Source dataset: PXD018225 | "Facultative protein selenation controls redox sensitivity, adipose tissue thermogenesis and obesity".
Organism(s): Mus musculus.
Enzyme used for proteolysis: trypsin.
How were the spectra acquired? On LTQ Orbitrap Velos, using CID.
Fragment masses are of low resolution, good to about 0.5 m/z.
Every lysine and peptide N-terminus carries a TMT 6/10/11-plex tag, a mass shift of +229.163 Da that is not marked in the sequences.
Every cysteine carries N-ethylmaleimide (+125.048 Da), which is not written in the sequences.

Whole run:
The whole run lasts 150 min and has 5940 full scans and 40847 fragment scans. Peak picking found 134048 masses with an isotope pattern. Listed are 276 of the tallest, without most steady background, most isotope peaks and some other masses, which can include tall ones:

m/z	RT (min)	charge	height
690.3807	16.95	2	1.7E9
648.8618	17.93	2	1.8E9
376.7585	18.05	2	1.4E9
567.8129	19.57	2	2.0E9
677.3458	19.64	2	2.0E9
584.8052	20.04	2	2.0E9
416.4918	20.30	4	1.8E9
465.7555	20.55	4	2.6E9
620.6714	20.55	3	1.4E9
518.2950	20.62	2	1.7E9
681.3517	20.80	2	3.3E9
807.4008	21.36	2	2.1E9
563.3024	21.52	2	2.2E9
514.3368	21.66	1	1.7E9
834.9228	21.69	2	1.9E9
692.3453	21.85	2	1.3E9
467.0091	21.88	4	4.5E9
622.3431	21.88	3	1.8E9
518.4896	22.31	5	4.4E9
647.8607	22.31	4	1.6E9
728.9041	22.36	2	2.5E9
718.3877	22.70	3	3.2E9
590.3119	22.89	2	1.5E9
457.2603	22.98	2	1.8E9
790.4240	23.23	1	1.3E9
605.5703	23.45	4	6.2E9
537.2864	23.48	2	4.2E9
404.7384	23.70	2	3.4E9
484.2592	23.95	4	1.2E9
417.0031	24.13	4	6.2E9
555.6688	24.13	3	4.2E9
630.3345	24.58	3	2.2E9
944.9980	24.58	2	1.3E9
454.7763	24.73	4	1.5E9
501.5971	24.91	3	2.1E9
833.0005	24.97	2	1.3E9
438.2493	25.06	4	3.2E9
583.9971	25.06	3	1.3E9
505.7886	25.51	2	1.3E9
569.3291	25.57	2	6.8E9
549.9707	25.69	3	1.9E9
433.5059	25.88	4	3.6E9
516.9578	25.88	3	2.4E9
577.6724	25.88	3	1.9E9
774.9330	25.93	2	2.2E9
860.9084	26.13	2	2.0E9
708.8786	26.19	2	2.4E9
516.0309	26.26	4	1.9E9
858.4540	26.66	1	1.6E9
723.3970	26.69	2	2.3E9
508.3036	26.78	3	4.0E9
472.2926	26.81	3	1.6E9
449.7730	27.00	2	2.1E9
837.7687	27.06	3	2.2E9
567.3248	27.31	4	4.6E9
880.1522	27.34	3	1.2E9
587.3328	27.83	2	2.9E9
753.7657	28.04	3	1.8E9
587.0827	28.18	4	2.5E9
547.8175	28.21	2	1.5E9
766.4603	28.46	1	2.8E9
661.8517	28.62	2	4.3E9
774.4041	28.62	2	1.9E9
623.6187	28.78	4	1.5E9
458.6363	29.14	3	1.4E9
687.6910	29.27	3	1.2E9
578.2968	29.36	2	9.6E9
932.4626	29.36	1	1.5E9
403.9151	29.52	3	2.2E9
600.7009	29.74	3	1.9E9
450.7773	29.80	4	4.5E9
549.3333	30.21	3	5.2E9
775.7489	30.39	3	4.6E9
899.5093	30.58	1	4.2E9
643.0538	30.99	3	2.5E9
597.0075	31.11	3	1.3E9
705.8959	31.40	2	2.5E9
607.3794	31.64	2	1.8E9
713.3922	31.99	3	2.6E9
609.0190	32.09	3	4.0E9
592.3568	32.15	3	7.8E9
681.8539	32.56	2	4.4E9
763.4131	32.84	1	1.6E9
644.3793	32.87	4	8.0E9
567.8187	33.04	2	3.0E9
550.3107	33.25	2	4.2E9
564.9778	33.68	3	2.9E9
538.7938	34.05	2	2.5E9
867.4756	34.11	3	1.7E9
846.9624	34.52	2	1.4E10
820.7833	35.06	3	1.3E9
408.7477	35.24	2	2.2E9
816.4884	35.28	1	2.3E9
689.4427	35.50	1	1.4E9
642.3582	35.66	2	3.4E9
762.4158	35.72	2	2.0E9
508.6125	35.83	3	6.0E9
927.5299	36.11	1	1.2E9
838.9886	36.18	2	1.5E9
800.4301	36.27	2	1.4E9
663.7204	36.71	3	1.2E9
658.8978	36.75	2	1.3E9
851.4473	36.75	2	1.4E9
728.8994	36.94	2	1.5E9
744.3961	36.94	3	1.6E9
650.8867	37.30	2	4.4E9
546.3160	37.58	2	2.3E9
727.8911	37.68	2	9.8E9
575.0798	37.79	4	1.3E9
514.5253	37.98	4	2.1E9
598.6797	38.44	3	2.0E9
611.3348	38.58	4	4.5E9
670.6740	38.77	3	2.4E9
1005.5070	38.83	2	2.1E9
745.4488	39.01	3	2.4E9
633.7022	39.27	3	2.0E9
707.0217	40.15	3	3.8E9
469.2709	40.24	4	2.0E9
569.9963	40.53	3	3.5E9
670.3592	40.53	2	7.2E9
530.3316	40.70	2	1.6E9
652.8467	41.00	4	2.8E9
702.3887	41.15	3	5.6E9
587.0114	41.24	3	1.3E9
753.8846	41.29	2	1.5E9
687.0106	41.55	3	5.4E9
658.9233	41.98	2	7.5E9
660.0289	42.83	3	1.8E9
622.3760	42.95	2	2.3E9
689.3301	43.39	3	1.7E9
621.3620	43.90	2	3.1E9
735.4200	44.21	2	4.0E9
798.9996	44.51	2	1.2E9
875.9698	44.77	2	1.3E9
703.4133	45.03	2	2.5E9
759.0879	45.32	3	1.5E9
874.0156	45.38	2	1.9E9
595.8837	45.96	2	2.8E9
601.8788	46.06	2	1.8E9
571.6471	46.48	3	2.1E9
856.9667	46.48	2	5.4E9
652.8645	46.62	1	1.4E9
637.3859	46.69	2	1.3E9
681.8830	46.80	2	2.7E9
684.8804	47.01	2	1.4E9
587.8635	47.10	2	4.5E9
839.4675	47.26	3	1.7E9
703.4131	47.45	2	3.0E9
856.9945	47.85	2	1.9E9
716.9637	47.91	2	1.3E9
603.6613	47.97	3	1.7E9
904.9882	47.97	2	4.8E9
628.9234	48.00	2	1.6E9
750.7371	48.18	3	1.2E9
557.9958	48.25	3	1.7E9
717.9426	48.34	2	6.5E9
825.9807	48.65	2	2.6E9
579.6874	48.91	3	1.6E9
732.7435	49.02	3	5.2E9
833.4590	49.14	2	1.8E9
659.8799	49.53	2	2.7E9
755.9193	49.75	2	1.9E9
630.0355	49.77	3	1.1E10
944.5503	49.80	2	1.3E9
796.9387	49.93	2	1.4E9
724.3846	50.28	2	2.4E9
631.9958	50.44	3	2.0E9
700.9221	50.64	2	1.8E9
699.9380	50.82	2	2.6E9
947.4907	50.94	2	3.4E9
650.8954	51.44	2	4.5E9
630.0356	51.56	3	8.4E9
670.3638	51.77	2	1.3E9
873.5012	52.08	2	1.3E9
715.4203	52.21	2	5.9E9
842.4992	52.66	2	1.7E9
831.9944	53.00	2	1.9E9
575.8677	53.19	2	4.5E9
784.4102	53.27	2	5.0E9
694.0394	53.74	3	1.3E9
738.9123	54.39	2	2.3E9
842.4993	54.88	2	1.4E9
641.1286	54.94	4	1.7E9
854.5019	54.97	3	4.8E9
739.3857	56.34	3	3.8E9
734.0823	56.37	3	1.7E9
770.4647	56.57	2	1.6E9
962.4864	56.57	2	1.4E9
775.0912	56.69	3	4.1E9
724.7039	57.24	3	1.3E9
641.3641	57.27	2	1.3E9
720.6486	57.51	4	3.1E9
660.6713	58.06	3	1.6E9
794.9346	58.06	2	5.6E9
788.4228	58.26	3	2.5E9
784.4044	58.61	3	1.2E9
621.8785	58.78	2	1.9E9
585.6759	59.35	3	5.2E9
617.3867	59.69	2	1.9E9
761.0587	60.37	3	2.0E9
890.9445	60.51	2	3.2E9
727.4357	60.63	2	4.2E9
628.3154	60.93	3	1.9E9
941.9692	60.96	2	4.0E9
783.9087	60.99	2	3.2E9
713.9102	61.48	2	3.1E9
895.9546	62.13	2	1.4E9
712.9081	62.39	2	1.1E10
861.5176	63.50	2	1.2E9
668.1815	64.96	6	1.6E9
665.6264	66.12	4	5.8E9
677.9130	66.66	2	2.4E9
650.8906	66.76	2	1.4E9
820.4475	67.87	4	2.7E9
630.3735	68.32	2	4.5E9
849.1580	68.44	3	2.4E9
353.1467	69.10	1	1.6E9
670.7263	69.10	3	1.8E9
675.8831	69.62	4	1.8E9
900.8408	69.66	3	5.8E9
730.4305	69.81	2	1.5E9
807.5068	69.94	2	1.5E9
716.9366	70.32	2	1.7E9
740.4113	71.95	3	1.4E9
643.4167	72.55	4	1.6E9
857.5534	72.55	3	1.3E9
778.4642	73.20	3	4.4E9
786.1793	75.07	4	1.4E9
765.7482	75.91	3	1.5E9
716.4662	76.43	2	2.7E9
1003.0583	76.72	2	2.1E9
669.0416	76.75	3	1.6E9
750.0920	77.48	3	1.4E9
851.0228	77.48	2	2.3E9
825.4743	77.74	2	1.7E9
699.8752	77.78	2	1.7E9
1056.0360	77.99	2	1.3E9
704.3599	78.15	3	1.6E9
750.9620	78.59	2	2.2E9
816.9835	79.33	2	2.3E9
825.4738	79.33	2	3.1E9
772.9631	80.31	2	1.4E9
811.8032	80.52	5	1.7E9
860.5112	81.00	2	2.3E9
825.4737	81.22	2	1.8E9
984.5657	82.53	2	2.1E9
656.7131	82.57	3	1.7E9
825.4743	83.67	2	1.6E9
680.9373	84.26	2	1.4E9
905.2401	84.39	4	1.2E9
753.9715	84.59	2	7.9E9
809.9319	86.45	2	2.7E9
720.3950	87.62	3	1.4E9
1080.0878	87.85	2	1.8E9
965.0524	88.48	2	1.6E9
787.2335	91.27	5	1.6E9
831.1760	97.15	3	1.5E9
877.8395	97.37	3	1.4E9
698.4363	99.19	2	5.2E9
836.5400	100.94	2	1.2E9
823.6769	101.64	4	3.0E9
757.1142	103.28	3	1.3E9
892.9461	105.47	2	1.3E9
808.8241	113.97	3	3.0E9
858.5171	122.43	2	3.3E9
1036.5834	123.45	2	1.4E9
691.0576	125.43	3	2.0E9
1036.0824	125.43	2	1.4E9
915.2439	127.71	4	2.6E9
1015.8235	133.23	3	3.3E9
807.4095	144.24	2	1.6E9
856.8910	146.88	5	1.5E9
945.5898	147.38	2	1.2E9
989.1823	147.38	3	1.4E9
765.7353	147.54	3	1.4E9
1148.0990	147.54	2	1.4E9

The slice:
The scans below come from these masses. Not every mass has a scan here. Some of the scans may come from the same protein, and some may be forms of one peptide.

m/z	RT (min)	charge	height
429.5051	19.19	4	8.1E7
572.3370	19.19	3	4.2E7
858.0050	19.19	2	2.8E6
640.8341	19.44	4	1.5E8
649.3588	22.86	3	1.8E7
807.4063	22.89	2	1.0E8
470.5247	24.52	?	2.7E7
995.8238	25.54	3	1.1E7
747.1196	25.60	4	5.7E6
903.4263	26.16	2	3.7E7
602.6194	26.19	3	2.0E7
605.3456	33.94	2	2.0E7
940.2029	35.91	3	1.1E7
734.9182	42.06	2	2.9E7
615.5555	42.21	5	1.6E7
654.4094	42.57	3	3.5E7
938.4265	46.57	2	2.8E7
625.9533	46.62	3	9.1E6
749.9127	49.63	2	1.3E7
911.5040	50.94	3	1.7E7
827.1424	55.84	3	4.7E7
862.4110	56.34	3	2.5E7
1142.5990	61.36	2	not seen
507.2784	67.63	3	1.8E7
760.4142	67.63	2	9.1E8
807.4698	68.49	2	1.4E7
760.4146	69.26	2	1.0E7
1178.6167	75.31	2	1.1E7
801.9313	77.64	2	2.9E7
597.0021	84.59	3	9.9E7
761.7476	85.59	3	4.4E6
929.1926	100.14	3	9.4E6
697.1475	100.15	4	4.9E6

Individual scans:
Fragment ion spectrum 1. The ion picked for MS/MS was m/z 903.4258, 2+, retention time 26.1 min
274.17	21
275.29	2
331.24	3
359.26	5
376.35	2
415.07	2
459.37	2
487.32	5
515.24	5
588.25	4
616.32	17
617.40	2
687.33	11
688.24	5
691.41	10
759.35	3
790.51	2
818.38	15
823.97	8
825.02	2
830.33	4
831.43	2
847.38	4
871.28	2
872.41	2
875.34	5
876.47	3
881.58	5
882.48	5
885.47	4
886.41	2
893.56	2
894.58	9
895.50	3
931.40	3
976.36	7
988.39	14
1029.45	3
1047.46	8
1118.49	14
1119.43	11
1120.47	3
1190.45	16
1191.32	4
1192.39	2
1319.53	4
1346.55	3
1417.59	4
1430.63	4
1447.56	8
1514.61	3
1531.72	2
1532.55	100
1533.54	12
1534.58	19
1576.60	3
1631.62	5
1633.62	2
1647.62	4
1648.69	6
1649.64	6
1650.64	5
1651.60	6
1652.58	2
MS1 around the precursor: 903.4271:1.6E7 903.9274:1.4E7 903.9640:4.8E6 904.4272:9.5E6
Best hit: EQEAMGTAACADVR (prob. 99%)
Fragment matches: y2 274.17, y5 688.24, y6 759.35, y7 830.33, y8 931.40, y9 988.39, y10 1119.43, y11 1190.45, y12 1319.53, y13 1447.56, b1 359.26, b2 487.32, b3 616.32, b4 687.33, b5 818.38, b6 875.34, b7 976.36, b8 1047.46, b9 1118.49, b10 1346.55, b11 1417.59, b12 1532.55, b13 1631.62, y13-NH3 1430.63, b8-H2O 1029.45, b12-H2O 1514.61, a1 331.24, a3 588.25, a6 847.38, prec-H2O²⁺ 894.58, b3 13C 617.40, y7 13C 831.43, b6 13C 876.47, y10 13C 1120.47, y11 13C 1191.32, b12 13C 1533.54

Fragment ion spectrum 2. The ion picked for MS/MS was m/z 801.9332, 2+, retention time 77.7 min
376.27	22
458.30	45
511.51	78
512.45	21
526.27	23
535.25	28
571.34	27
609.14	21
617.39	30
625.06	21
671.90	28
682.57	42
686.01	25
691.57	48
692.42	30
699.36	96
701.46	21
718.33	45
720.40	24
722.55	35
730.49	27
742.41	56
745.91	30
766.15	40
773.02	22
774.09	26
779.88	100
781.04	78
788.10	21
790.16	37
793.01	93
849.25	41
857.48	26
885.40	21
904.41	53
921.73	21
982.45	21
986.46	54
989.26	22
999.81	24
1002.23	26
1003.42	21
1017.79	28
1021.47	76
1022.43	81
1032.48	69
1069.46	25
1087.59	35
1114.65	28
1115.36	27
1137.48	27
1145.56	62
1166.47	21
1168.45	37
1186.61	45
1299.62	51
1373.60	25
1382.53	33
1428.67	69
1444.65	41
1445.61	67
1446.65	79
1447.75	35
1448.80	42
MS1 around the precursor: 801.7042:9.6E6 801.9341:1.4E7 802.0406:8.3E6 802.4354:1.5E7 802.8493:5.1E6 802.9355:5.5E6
Best hit: CLQWTTVIER (prob. 99%)
Fragment matches: y5 617.39, y6 718.33, y7 904.41, y8 1032.48, y9 1145.56, b1 458.30, b2 571.34, b3 699.36, b4 885.40, b5 986.46, b6 1087.59, b7 1186.61, b8 1299.62, b9 1428.67, b6-H2O 1069.46, a4 857.48, prec-H2O²⁺ 793.01

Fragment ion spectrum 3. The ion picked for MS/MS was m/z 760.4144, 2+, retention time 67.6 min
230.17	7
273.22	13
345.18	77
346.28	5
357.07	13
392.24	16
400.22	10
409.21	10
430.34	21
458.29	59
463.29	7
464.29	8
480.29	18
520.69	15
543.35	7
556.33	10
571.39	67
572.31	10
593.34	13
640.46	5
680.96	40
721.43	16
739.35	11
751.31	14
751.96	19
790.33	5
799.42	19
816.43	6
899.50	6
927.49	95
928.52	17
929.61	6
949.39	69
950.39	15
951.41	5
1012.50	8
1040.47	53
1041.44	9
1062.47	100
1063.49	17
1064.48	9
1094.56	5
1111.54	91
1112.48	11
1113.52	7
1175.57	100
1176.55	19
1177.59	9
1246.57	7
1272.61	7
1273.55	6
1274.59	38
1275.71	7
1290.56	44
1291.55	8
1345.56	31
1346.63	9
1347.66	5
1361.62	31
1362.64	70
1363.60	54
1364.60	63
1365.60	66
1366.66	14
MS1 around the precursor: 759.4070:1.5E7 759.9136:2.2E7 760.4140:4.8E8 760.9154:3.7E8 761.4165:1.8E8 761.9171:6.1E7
Best hit: DIICQIAYAR (prob. 99%)
Fragment matches: y3 409.21, y4 480.29, y5 593.34, y6 721.43, y7 949.39, y8 1062.47, y9 1175.57, b1 345.18, b2 458.29, b3 571.39, b4 799.42, b5 927.49, b6 1040.47, b7 1111.54, b8 1274.59, b9 1345.56, y3-NH3 392.24, y4-NH3 463.29, b7-NH3 1094.56, a2 430.34, a3 543.35, a5 899.50, a6 1012.50, a8 1246.57, prec-H2O²⁺ 751.31, b3 13C 572.31, b5 13C 928.52, y7 13C 950.39, b6 13C 1041.44, y8 13C 1063.49, b7 13C 1112.48, y9 13C 1176.55, b8 13C 1275.71, b9 13C 1346.63

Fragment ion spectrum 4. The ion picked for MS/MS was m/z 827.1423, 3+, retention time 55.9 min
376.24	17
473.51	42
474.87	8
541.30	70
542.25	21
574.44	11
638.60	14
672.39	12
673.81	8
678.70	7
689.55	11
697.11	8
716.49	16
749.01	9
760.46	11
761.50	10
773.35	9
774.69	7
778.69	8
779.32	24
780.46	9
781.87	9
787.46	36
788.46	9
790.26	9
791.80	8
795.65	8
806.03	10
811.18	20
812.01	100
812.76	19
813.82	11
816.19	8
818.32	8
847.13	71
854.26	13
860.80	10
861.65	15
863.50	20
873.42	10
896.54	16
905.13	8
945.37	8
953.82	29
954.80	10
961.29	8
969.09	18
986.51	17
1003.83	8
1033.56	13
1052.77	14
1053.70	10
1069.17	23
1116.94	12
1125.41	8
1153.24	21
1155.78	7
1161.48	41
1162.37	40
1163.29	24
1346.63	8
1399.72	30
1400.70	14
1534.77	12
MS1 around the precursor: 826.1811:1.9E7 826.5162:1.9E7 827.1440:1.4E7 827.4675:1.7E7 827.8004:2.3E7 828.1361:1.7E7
Best hit: IAEEN[+0.9840]GAAFAGGTDLVKK (prob. 99%)
Fragment matches: y1 376.24, y4²⁺ 473.51, y6 1161.48, y8²⁺ 638.60, y9 1346.63, y9²⁺ 673.81, y12²⁺ 818.32, y13²⁺ 847.13, y15²⁺ 969.09, y16²⁺ 1033.56, y16³⁺ 689.55, y17²⁺ 1069.17, b4 672.39, b5 787.46, b8 986.51, b14 1534.77, b17²⁺ 1052.77, y2-NH3 716.49, b5 13C 788.46

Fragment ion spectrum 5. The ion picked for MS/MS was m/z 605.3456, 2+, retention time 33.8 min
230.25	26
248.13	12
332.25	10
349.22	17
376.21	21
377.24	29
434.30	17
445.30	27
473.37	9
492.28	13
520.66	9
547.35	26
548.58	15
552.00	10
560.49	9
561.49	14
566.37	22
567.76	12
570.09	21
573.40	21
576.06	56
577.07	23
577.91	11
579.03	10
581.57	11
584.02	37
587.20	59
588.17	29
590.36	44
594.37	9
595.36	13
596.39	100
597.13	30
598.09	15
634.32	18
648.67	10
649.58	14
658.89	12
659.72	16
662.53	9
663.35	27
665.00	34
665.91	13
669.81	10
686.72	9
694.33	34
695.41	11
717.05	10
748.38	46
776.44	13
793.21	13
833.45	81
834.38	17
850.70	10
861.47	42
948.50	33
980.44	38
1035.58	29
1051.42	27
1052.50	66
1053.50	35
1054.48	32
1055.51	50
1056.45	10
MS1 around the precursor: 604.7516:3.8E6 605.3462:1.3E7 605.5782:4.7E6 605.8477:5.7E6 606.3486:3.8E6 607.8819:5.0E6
Best hit: FGLSNLSSR (prob. 99%)
Fragment matches: y6 663.35, y7 776.44, y8 833.45, b1 377.24, b2 434.30, b3 547.35, b4 634.32, b5 748.38, b6 861.47, b7 948.50, b8 1035.58, y6²⁺ or y3-NH3 332.25, y3 or a1 349.22, prec-H2O²⁺ 596.39, y8 13C 834.38

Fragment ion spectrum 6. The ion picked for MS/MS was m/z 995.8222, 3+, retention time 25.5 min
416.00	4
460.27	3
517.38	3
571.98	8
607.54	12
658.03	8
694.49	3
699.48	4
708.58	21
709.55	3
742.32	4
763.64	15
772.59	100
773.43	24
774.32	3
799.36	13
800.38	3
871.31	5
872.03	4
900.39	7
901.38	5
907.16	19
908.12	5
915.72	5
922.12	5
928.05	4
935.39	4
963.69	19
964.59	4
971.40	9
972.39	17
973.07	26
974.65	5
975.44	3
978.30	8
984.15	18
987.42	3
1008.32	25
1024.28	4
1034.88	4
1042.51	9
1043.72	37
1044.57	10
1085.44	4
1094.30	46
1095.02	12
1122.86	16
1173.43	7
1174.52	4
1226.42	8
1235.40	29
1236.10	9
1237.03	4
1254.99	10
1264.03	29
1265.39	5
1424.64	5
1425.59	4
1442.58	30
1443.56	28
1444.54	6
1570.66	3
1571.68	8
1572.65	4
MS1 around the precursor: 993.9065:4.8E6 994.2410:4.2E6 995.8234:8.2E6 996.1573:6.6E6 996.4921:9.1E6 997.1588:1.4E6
Best hit: SRVEEPGGTATTQPTAMAATGPQGPGTGE (prob. 99%)
Fragment matches: y5 460.27, y8 742.32, y9 799.36, y10 900.39, y11 971.40, y12 1042.51, y13 1173.43, y16 1442.58, y17 1570.66, b9²⁺ 571.98, b10²⁺ 607.54, b11²⁺ 658.03, b12²⁺ 708.58, b13²⁺ 772.59, b16²⁺ 907.16, b17²⁺ 972.39, b18²⁺ 1008.32, b19²⁺ 1043.72, b20²⁺ 1094.30, b21²⁺ 1122.86, b23²⁺ 1235.40, b24²⁺ 1264.03, y16-H2O 1424.64, b17-H2O²⁺ 963.69, b24-H2O²⁺ or b24-NH3²⁺ 1254.99, y9 13C 800.38, y10 13C 901.38, y13 13C 1174.52, y16 13C 1443.56

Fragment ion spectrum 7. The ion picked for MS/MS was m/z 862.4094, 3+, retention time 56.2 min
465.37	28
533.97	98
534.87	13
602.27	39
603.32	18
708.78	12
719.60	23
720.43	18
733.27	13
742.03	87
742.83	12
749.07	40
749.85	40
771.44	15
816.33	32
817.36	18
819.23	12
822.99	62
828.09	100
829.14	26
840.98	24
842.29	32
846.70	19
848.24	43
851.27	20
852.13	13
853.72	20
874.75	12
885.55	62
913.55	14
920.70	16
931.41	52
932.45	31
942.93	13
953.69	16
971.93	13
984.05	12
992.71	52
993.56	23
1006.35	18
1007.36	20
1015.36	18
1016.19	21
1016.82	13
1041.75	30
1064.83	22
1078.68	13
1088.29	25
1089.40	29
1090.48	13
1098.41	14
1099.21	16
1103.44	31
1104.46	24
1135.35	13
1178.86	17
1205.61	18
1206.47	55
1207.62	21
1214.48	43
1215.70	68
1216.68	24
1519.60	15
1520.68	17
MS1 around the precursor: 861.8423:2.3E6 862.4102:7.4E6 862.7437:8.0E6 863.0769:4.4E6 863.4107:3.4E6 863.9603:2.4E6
Best hit: SLGDVDDGDTVTDFMAQERER (prob. 90%)
Fragment matches: y8²⁺ 533.97, y12²⁺ 742.03, y14²⁺ 828.09, y15²⁺ 885.55, y16²⁺ 942.93, y17²⁺ 992.71, y19²⁺ 1078.68, y19³⁺ 719.60, y20²⁺ 1135.35, b4 602.27, b6 816.33, b7 931.41, b9 1103.44, b13 1519.60, b20²⁺ 1206.47, b4 13C 603.32, b6 13C 817.36, b7 13C 932.45, b9 13C 1104.46, b13 13C 1520.68

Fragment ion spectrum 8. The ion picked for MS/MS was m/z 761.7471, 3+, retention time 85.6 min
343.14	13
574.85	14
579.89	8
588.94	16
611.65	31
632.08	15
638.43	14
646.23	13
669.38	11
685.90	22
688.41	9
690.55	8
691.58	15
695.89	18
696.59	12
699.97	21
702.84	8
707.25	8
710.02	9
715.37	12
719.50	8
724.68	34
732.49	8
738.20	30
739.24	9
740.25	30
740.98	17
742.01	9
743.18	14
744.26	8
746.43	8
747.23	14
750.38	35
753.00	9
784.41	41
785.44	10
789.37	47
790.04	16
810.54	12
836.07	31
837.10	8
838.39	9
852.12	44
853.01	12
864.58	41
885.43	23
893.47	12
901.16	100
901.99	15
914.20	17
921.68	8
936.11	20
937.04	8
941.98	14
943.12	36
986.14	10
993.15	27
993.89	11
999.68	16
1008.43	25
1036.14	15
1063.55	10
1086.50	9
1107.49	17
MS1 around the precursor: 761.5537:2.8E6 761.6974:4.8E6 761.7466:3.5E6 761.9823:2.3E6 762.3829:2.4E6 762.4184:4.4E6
Best hit: VNLIDTPGHVDFTLEVER (prob. 80%)
Fragment matches: y6 746.43, y7 893.47, y8 1008.43, y9 1107.49, y12²⁺ 699.97, y13²⁺ 750.38, y15²⁺ 864.58, b4 669.38, b5 784.41, b6 885.43, b9²⁺ 588.94, b10²⁺ 638.43, b11²⁺ 695.89, b9-H2O²⁺ 579.89, b5 13C 785.44

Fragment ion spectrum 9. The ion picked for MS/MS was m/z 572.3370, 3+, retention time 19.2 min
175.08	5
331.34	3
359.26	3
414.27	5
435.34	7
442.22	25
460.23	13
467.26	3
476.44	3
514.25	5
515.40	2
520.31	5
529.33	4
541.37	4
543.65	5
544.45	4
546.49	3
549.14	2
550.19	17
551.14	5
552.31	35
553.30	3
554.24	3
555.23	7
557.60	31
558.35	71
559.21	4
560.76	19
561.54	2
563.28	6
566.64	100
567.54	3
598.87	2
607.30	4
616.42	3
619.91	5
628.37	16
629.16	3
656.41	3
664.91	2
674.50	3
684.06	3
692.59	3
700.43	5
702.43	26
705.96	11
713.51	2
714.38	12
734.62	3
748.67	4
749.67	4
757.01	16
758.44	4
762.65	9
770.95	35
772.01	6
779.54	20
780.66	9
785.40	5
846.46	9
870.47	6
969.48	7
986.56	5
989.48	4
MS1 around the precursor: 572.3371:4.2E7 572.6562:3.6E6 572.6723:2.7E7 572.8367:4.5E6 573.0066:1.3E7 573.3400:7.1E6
Best hit: TERPRPNTFVIR (prob. 99%)
Fragment matches: y1 175.08, y7 846.46, y9²⁺ 550.19, y10²⁺ 628.37, b1 331.34, b2 460.23, b3 616.42, b4 713.51, b9²⁺ 664.91, b10²⁺ 714.38, b11²⁺ 770.95, b2-H2O 442.22, prec-H2O³⁺ 566.64

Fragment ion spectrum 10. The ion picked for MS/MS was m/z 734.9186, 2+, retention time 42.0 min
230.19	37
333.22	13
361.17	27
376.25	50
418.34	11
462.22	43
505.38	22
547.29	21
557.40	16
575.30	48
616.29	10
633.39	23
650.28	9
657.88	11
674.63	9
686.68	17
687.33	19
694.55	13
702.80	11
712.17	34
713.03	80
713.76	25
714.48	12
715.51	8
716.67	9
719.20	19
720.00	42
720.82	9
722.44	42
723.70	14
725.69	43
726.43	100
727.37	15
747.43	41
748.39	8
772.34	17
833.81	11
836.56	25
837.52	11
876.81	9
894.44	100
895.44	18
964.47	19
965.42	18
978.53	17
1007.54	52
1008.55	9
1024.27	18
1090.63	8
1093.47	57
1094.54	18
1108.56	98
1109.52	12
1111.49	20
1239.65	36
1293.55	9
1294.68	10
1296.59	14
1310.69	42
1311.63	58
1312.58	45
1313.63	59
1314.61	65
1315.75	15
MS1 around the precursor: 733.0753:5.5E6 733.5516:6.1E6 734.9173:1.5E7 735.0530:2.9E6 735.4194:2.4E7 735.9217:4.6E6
Best hit: MTLFNQEK (prob. 99%)
Fragment matches: y1 376.25, y2 505.38, y3 633.39, y4 747.43, y5 894.44, y6 1007.54, y7 1108.56, b1 361.17, b2 462.22, b3 575.30, b4 722.44, b5 836.56, b6 964.47, b7 1093.47, y3-NH3 616.29, y7-H2O 1090.63, b3-H2O 557.40, a1 333.22, a3 547.29, prec-H2O²⁺ 725.69, y4 13C 748.39, b5 13C 837.52, y5 13C 895.44, y6 13C 1008.55, b7 13C 1094.54, y7 13C 1109.52

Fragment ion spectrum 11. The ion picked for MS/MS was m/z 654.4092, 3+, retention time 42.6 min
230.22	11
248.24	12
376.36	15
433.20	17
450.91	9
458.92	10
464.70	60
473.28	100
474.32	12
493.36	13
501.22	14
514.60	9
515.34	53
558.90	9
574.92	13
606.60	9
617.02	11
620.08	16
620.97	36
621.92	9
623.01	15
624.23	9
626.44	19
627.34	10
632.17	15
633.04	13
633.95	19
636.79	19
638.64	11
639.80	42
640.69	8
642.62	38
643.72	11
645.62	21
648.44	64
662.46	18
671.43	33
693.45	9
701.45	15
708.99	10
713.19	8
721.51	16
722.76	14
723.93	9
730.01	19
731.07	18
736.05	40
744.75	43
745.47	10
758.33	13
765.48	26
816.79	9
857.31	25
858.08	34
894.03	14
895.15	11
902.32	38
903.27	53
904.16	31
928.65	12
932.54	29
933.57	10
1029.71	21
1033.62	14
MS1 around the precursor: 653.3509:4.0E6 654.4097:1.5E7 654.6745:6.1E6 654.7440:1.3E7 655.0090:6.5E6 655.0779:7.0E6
Best hit: VKLETPNTFPK (prob. 99%)
Fragment matches: y1 376.36, y2 473.28, y4 721.51, y6 932.54, y7 1033.62, y9²⁺ 638.64, b4 928.65, b4²⁺ 464.70, b5 1029.71, b5²⁺ 515.34, b7²⁺ 620.97, b8²⁺ 671.43, b9²⁺ 744.75, b9-H2O²⁺ 736.05, prec-H2O³⁺ 648.44, y2 13C 474.32, y6 13C 933.57

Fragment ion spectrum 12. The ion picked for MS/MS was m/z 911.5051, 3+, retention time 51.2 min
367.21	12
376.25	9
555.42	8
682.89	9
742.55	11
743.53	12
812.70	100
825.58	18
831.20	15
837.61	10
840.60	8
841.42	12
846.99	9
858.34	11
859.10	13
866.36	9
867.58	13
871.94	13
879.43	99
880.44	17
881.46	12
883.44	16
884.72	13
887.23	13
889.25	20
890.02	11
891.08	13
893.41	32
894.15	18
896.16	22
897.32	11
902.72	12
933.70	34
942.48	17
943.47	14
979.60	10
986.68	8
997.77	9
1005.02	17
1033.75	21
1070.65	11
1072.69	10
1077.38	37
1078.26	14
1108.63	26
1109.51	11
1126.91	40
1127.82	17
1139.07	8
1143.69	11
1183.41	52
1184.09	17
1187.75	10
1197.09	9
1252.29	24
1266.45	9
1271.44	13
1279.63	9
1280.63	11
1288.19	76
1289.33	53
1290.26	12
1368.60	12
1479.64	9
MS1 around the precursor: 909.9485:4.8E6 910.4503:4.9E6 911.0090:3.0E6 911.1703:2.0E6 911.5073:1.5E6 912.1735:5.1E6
Best hit: HLVSAELEVRPAEEPCAVAK selected as M+1 (prob. 99%)
Fragment matches: y1 376.25, y6 942.48, y10 1368.60, y12²⁺ 812.70, y14²⁺ 933.70, y16²⁺ 1033.75, y17²⁺ 1077.38, y18²⁺ 1126.91, y19²⁺ 1183.41, b1 367.21, b6 866.36, b7 979.60, b8 1108.63, b10²⁺ 682.89, b13²⁺ 831.20, b8 13C 1109.51

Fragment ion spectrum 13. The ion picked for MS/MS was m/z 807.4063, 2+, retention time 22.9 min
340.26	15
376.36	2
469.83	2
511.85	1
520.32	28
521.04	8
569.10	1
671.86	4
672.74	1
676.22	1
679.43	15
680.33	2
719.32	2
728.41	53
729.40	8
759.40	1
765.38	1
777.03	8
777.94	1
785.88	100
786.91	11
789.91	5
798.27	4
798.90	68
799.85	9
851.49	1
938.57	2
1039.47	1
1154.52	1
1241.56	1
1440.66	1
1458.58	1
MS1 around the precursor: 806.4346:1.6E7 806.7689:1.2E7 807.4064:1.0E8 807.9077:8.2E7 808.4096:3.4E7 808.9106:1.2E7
Best hit: unknown

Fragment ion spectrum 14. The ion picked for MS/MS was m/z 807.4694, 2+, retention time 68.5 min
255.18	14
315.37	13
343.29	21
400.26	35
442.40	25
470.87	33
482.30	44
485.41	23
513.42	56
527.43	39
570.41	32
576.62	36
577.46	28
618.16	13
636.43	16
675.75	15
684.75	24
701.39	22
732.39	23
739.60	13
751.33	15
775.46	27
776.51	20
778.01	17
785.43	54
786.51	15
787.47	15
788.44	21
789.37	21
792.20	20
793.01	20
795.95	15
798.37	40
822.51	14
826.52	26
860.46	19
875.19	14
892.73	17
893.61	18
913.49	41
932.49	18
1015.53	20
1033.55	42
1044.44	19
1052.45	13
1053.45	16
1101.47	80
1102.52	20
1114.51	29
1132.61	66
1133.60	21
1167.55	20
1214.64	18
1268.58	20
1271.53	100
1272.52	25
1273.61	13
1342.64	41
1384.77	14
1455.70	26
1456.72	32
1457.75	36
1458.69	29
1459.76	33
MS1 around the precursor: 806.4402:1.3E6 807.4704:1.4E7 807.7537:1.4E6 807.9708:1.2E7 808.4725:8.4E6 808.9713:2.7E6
Best hit: LGLGMSSGTVPIPR (prob. 99%)
Fragment matches: y4 482.30, y8 826.52, y9 913.49, y10 1044.44, y11 1101.47, y12 1214.64, y13 1271.53, y13²⁺ 636.43, b1 343.29, b2 400.26, b3 513.42, b4 570.41, b5 701.39, b6 788.44, b8 932.49, b9 1033.55, b10 1132.61, b12 1342.64, y2-NH3 255.18, b9-H2O 1015.53, b10-H2O 1114.51, a1 315.37, a3 485.41, prec-H2O²⁺ 798.37, y11 13C 1102.52, b10 13C 1133.60, y13 13C 1272.52

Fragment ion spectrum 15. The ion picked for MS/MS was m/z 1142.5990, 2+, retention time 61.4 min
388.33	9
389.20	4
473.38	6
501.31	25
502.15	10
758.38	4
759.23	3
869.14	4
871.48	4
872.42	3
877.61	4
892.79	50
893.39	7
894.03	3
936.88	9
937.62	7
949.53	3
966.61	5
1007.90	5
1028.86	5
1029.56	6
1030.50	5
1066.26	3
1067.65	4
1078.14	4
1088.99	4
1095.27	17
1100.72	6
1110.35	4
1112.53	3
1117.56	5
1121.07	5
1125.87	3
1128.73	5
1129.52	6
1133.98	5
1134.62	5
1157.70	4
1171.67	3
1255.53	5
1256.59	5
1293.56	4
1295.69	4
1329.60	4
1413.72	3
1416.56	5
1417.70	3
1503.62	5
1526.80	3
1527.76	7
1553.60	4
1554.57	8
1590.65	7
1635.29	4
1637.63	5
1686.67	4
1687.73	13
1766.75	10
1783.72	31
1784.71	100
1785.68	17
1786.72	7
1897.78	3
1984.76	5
Best hit: ASLPPSSSAEVSAIQCNIR (prob. 90%)
Fragment matches: y5 758.38, y6 871.48, y8 1029.56, y16 1783.72, y16²⁺ 892.79, b2 388.33, b3 501.31, b11 1255.53, b13 1413.72, b14 1526.80, y16-NH3 1766.75, a3 473.38, b3 13C 502.15

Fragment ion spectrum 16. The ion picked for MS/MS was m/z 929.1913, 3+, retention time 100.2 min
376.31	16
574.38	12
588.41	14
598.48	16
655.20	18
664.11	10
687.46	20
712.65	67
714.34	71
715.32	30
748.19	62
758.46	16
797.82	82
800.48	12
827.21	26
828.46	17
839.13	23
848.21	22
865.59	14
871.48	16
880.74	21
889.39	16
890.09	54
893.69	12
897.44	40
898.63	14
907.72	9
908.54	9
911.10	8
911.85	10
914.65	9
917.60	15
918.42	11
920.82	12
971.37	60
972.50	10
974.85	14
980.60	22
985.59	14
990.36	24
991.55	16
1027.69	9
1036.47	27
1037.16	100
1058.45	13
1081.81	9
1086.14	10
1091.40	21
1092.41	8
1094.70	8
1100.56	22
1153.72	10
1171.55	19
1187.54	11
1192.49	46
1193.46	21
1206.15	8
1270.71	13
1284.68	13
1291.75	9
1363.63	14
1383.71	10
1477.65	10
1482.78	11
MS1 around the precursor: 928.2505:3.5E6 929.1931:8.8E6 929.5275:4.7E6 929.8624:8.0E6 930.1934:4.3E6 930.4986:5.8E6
Best hit: NKGVQPLLDAVTTYLPSPEER (prob. 99%)
Fragment matches: y6 714.34, y7 827.21, y8 990.36, y9 1091.40, y10 1192.49, y13 1477.65, b3 758.46, b5 985.59, b7²⁺ 598.48, b9²⁺ 712.65, b10²⁺ 748.19, b11²⁺ 797.82, b12²⁺ 848.21, b15²⁺ 1036.47, b8-NH3 1291.75, b12-H2O²⁺ 839.13, b13-H2O²⁺ 889.39, b15-H2O²⁺ 1027.69, y6 13C 715.32, y8 13C 991.55, y9 13C 1092.41, y10 13C 1193.46

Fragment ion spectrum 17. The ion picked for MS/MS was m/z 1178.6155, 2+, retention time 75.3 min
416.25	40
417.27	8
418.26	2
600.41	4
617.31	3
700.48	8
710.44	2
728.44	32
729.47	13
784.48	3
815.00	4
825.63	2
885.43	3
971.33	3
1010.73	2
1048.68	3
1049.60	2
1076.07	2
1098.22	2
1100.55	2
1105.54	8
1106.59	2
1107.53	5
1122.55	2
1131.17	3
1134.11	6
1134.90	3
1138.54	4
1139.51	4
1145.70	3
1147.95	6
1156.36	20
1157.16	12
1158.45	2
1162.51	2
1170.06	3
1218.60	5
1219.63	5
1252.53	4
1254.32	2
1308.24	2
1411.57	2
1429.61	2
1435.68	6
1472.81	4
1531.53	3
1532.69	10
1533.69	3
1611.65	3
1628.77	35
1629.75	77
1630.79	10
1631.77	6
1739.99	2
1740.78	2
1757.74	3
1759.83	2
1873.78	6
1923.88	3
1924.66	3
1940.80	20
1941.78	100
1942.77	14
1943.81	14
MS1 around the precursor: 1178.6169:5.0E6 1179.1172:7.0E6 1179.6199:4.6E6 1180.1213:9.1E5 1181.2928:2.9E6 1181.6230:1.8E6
Best hit: ADPSQPPSELGYTWNIPVR (prob. 99%)
Fragment matches: y6 784.48, y7 885.43, y8 1048.68, y9 1105.54, y10 1218.60, y14 1628.77, y14²⁺ 815.00, y17 1940.80, b2 416.25, b4 600.41, b5 728.44, b9 1138.54, y17-NH3 1923.88, a5 700.48, b2 13C 417.27, b5 13C 729.47, y8 13C 1049.60, y9 13C 1106.59

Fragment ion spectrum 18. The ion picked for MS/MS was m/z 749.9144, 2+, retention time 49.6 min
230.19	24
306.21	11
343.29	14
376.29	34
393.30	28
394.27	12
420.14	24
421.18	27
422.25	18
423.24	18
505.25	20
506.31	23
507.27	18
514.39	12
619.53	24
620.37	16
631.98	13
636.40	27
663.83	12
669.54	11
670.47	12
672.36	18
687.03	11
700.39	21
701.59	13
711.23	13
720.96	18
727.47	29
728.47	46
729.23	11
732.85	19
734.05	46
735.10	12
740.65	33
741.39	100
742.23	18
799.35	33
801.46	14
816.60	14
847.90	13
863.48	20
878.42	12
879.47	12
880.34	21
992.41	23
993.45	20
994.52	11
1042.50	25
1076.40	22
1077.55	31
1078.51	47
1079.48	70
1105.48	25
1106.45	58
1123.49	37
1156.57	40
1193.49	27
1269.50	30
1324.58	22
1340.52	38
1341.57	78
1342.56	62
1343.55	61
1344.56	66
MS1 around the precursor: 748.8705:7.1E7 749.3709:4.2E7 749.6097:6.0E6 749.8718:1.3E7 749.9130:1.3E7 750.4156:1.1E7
Best hit: LNGWYMEK (prob. 99%)
Fragment matches: y1 376.29, y2 505.25, y3 636.40, y4 799.35, y6 1042.50, y7 1156.57, b1 343.29, b3 514.39, b4 700.39, b5 863.48, b7 1123.49, b7-H2O 1105.48, a4 672.36, prec-H2O²⁺ 741.39

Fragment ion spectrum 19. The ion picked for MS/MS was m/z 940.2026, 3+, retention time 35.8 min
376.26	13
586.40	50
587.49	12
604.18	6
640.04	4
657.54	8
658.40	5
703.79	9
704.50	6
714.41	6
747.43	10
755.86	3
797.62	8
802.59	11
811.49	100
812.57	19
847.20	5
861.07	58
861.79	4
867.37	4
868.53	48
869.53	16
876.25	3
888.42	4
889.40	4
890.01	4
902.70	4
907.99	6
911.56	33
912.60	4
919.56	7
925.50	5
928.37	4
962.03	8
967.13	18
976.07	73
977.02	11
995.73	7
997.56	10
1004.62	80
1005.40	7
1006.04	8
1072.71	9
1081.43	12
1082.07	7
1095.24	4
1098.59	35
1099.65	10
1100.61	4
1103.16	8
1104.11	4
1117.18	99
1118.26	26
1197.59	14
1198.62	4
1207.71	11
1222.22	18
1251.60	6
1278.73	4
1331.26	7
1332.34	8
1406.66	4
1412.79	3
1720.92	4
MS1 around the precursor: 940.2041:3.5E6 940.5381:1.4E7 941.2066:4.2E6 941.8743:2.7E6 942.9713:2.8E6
Best hit: SPRPTSAPAIAQSQVTEGPGAPIK (prob. 99%)
Fragment matches: y1 376.26, y3 586.40, y4 657.54, y5 714.41, y6 811.49, y7 868.53, y8 997.56, y9 1098.59, y10 1197.59, y12 1412.79, y23²⁺ 1251.60, b10 1207.71, b11 1278.73, b11²⁺ 640.04, b12 1406.66, b12²⁺ 703.79, b13²⁺ 747.43, b15 1720.92, b15²⁺ 861.07, b16²⁺ 911.56, b17²⁺ 976.07, b18²⁺ 1004.62, b20²⁺ 1081.43, b21²⁺ 1117.18, b23²⁺ 1222.22, y14-H2O²⁺ 797.62, b17-H2O²⁺ 967.13, b20-H2O²⁺ 1072.71, b14-H2O²⁺ or y22³⁺ 802.59, y3 13C 587.49, y6 13C 812.57, y7 13C 869.53, y9 13C 1099.65, y10 13C 1198.62

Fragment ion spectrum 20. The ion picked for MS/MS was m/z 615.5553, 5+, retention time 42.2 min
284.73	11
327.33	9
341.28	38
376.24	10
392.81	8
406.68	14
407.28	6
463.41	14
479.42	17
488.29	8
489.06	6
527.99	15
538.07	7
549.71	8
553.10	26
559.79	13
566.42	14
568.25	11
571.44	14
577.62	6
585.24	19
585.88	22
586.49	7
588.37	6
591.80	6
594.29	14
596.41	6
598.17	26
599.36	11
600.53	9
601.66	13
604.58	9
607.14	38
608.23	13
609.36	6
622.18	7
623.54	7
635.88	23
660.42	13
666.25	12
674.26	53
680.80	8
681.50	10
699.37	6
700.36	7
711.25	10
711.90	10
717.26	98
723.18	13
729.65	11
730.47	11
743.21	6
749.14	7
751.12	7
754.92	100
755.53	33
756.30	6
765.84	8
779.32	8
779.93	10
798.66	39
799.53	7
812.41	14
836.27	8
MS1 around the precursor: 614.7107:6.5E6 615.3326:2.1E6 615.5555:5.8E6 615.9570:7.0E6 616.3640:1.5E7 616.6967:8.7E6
Best hit: HSNLMLEDLDKSQEEIKK (prob. 99%)
Fragment matches: y1 376.24, y5²⁺ 553.10, y11³⁺ 674.26, y12³⁺ 717.26, y13³⁺ 754.92, y14³⁺ 798.66, b3 568.25, b3²⁺ 284.73, b4 681.50, b4²⁺ 341.28, b5 812.41, b5²⁺ 406.68, b6²⁺ 463.41, b7²⁺ 527.99, b8²⁺ 585.24, b10²⁺ 699.37

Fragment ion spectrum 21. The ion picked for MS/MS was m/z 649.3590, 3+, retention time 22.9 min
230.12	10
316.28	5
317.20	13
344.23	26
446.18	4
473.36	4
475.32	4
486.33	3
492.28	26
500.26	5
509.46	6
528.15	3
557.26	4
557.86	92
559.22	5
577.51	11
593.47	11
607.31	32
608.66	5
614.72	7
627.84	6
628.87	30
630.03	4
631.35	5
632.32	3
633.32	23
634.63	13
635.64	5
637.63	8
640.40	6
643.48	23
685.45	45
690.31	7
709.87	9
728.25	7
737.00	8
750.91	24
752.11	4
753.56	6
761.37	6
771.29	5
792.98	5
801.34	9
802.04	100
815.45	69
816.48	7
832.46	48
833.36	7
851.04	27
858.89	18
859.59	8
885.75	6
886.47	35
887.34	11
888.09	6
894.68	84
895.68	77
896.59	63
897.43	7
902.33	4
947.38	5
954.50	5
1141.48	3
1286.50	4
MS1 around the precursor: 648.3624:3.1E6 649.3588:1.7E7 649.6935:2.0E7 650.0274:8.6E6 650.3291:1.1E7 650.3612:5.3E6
Best hit: NPSNKDAALMEAAR (prob. 99%)
Fragment matches: y3 317.20, y4 446.18, y5 577.51, y6 690.31, y7 761.37, y8 832.46, y9 947.38, y11²⁺ 709.87, y12²⁺ 753.56, y13²⁺ 802.04, b1 344.23, b3 528.15, b6²⁺ 557.86, b7²⁺ 593.47, b8²⁺ 628.87, b9²⁺ 685.45, b10²⁺ 750.91, b11²⁺ 815.45, b12²⁺ 851.04, b13²⁺ 886.47, y5-H2O 559.22, a1 316.28, prec-H2O³⁺ 643.48, y8 13C 833.36

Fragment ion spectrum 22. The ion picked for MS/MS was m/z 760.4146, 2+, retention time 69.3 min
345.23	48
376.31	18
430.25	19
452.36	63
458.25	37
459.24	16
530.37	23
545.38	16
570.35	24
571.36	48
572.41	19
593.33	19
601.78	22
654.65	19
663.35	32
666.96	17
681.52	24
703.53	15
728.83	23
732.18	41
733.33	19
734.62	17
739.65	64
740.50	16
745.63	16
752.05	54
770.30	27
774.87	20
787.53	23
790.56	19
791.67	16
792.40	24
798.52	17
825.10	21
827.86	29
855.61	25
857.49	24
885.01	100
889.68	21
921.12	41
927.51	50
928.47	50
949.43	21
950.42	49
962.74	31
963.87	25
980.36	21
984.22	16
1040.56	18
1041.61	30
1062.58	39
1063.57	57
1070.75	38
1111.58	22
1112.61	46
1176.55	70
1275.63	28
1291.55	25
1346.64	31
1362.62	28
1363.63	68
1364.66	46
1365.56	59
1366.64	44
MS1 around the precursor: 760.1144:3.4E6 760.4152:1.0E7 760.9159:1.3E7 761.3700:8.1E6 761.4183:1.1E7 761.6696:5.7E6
The same precursor as scan 3, but 2 min later. Recurring here: scan 3's b2, b3, b5, b6, b7, y5, y7 and y8.
Best hit: DIICQIAYAR (prob. 90%)
Fragment matches: y5 593.33, y7 949.43, y8 1062.58, b1 345.23, b2 458.25, b3 571.36, b5 927.51, b6 1040.56, b7 1111.58, a2 430.25, b2 13C 459.24, b3 13C 572.41

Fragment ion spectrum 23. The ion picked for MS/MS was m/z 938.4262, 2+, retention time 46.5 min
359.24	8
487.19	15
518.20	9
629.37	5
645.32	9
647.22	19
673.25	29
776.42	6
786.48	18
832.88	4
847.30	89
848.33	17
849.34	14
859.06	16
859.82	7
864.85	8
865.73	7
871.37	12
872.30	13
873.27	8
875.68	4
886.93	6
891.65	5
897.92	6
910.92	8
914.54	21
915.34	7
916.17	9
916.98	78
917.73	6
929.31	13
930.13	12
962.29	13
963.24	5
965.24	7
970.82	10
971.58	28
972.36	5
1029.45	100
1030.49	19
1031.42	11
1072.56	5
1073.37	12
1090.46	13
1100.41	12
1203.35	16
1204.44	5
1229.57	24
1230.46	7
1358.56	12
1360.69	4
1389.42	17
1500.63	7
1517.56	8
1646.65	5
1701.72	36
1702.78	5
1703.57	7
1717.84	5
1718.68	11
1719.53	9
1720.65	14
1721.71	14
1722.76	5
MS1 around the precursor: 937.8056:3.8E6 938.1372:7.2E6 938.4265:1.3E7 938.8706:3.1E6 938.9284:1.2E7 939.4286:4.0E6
Best hit: EQWIQDAEECDR (prob. 99%)
Fragment matches: y3 518.20, y4 647.22, y5 776.42, y6 847.30, y7 962.29, y8 1090.46, y9 1203.35, y10 1389.42, y11 1517.56, b1 359.24, b2 487.19, b3 673.25, b4 786.48, b5 914.54, b6 1029.45, b7 1100.41, b8 1229.57, b9 1358.56, b11 1701.72, y8-NH3 1073.37, y11-NH3 1500.63, a3 645.32, a7 1072.56, prec-H2O²⁺ 929.31, y6 13C 848.33, b5 13C 915.34, y7 13C 963.24, b6 13C 1030.49, y9 13C 1204.44, b8 13C 1230.46, b11 13C 1702.78

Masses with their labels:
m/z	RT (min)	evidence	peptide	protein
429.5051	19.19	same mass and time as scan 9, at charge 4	TERPRPNTFVIR	Akt2
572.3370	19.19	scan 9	TERPRPNTFVIR	Akt2
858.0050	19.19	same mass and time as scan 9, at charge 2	TERPRPNTFVIR	Akt2
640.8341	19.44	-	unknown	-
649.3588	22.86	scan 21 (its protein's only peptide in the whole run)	NPSNKDAALMEAAR	Clpb (rests on one peptide)
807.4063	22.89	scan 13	unknown	-
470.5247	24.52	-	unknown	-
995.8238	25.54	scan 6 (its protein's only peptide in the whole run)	SRVEEPGGTATTQPTAMAATGPQGPGTGE	Foxk1 (rests on one peptide)
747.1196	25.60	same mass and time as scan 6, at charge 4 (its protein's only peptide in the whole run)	SRVEEPGGTATTQPTAMAATGPQGPGTGE	Foxk1 (rests on one peptide)
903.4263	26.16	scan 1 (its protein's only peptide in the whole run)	EQEAMGTAACADVR	Vps52 (rests on one peptide)
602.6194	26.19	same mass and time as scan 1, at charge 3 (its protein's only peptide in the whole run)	EQEAMGTAACADVR	Vps52 (rests on one peptide)
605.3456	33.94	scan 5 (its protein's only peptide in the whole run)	FGLSNLSSR	Ibtk (rests on one peptide)
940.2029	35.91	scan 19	SPRPTSAPAIAQSQVTEGPGAPIK	Epb41
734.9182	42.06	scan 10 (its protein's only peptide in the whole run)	MTLFNQEK	Ptpn4 (rests on one peptide)
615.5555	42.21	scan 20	HSNLMLEDLDKSQEEIKK	Epb41
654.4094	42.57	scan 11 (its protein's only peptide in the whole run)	VKLETPNTFPK	Nolc1 (rests on one peptide)
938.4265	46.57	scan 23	EQWIQDAEECDR	Prpf6
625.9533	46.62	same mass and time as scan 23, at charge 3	EQWIQDAEECDR	Prpf6
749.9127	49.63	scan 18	LNGWYMEK	Ecpas
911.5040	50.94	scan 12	HLVSAELEVRPAEEPCAVAK selected as M+1	Gfm2
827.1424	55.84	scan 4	IAEEN[+0.9840]GAAFAGGTDLVKK	Mrpl1
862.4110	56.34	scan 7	SLGDVDDGDTVTDFMAQERER	Gfm2
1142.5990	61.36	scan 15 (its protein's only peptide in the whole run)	ASLPPSSSAEVSAIQCNIR	Pecr (rests on one peptide)
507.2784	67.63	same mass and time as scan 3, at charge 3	DIICQIAYAR	Rpl5
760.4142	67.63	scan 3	DIICQIAYAR	Rpl5
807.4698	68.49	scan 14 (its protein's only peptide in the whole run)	LGLGMSSGTVPIPR	Herc2 (rests on one peptide)
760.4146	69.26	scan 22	DIICQIAYAR	Rpl5
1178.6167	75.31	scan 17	ADPSQPPSELGYTWNIPVR	Enpep
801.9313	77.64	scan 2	CLQWTTVIER	Akt2 (or a close relative)
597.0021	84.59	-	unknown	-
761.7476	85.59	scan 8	VNLIDTPGHVDFTLEVER (uncertain)	Gfm2, if the peptide is right
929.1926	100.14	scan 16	NKGVQPLLDAVTTYLPSPEER	Gfm2
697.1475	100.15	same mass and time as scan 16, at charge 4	NKGVQPLLDAVTTYLPSPEER	Gfm2

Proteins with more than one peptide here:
- Scans 2 and 9: 2 peptides of RAC-beta serine/threonine-protein kinase (Akt2, Q60823). These scans cover residues 65-86 of its 481 residues. 1 of the peptides could also come from a close relative.
- Scans 7, 12 and 16: 3 peptides of Ribosome-releasing factor 2, mitochondrial (Gfm2, Q8R2Q4). These scans cover residues 99-119, 335-355 and 586-605 of its 779 residues. Scan 8 may belong here too.
- Scans 19 and 20: 2 peptides of Protein 4.1 (Epb41, P48193). These scans cover residues 556-579 and 657-674 of its 858 residues.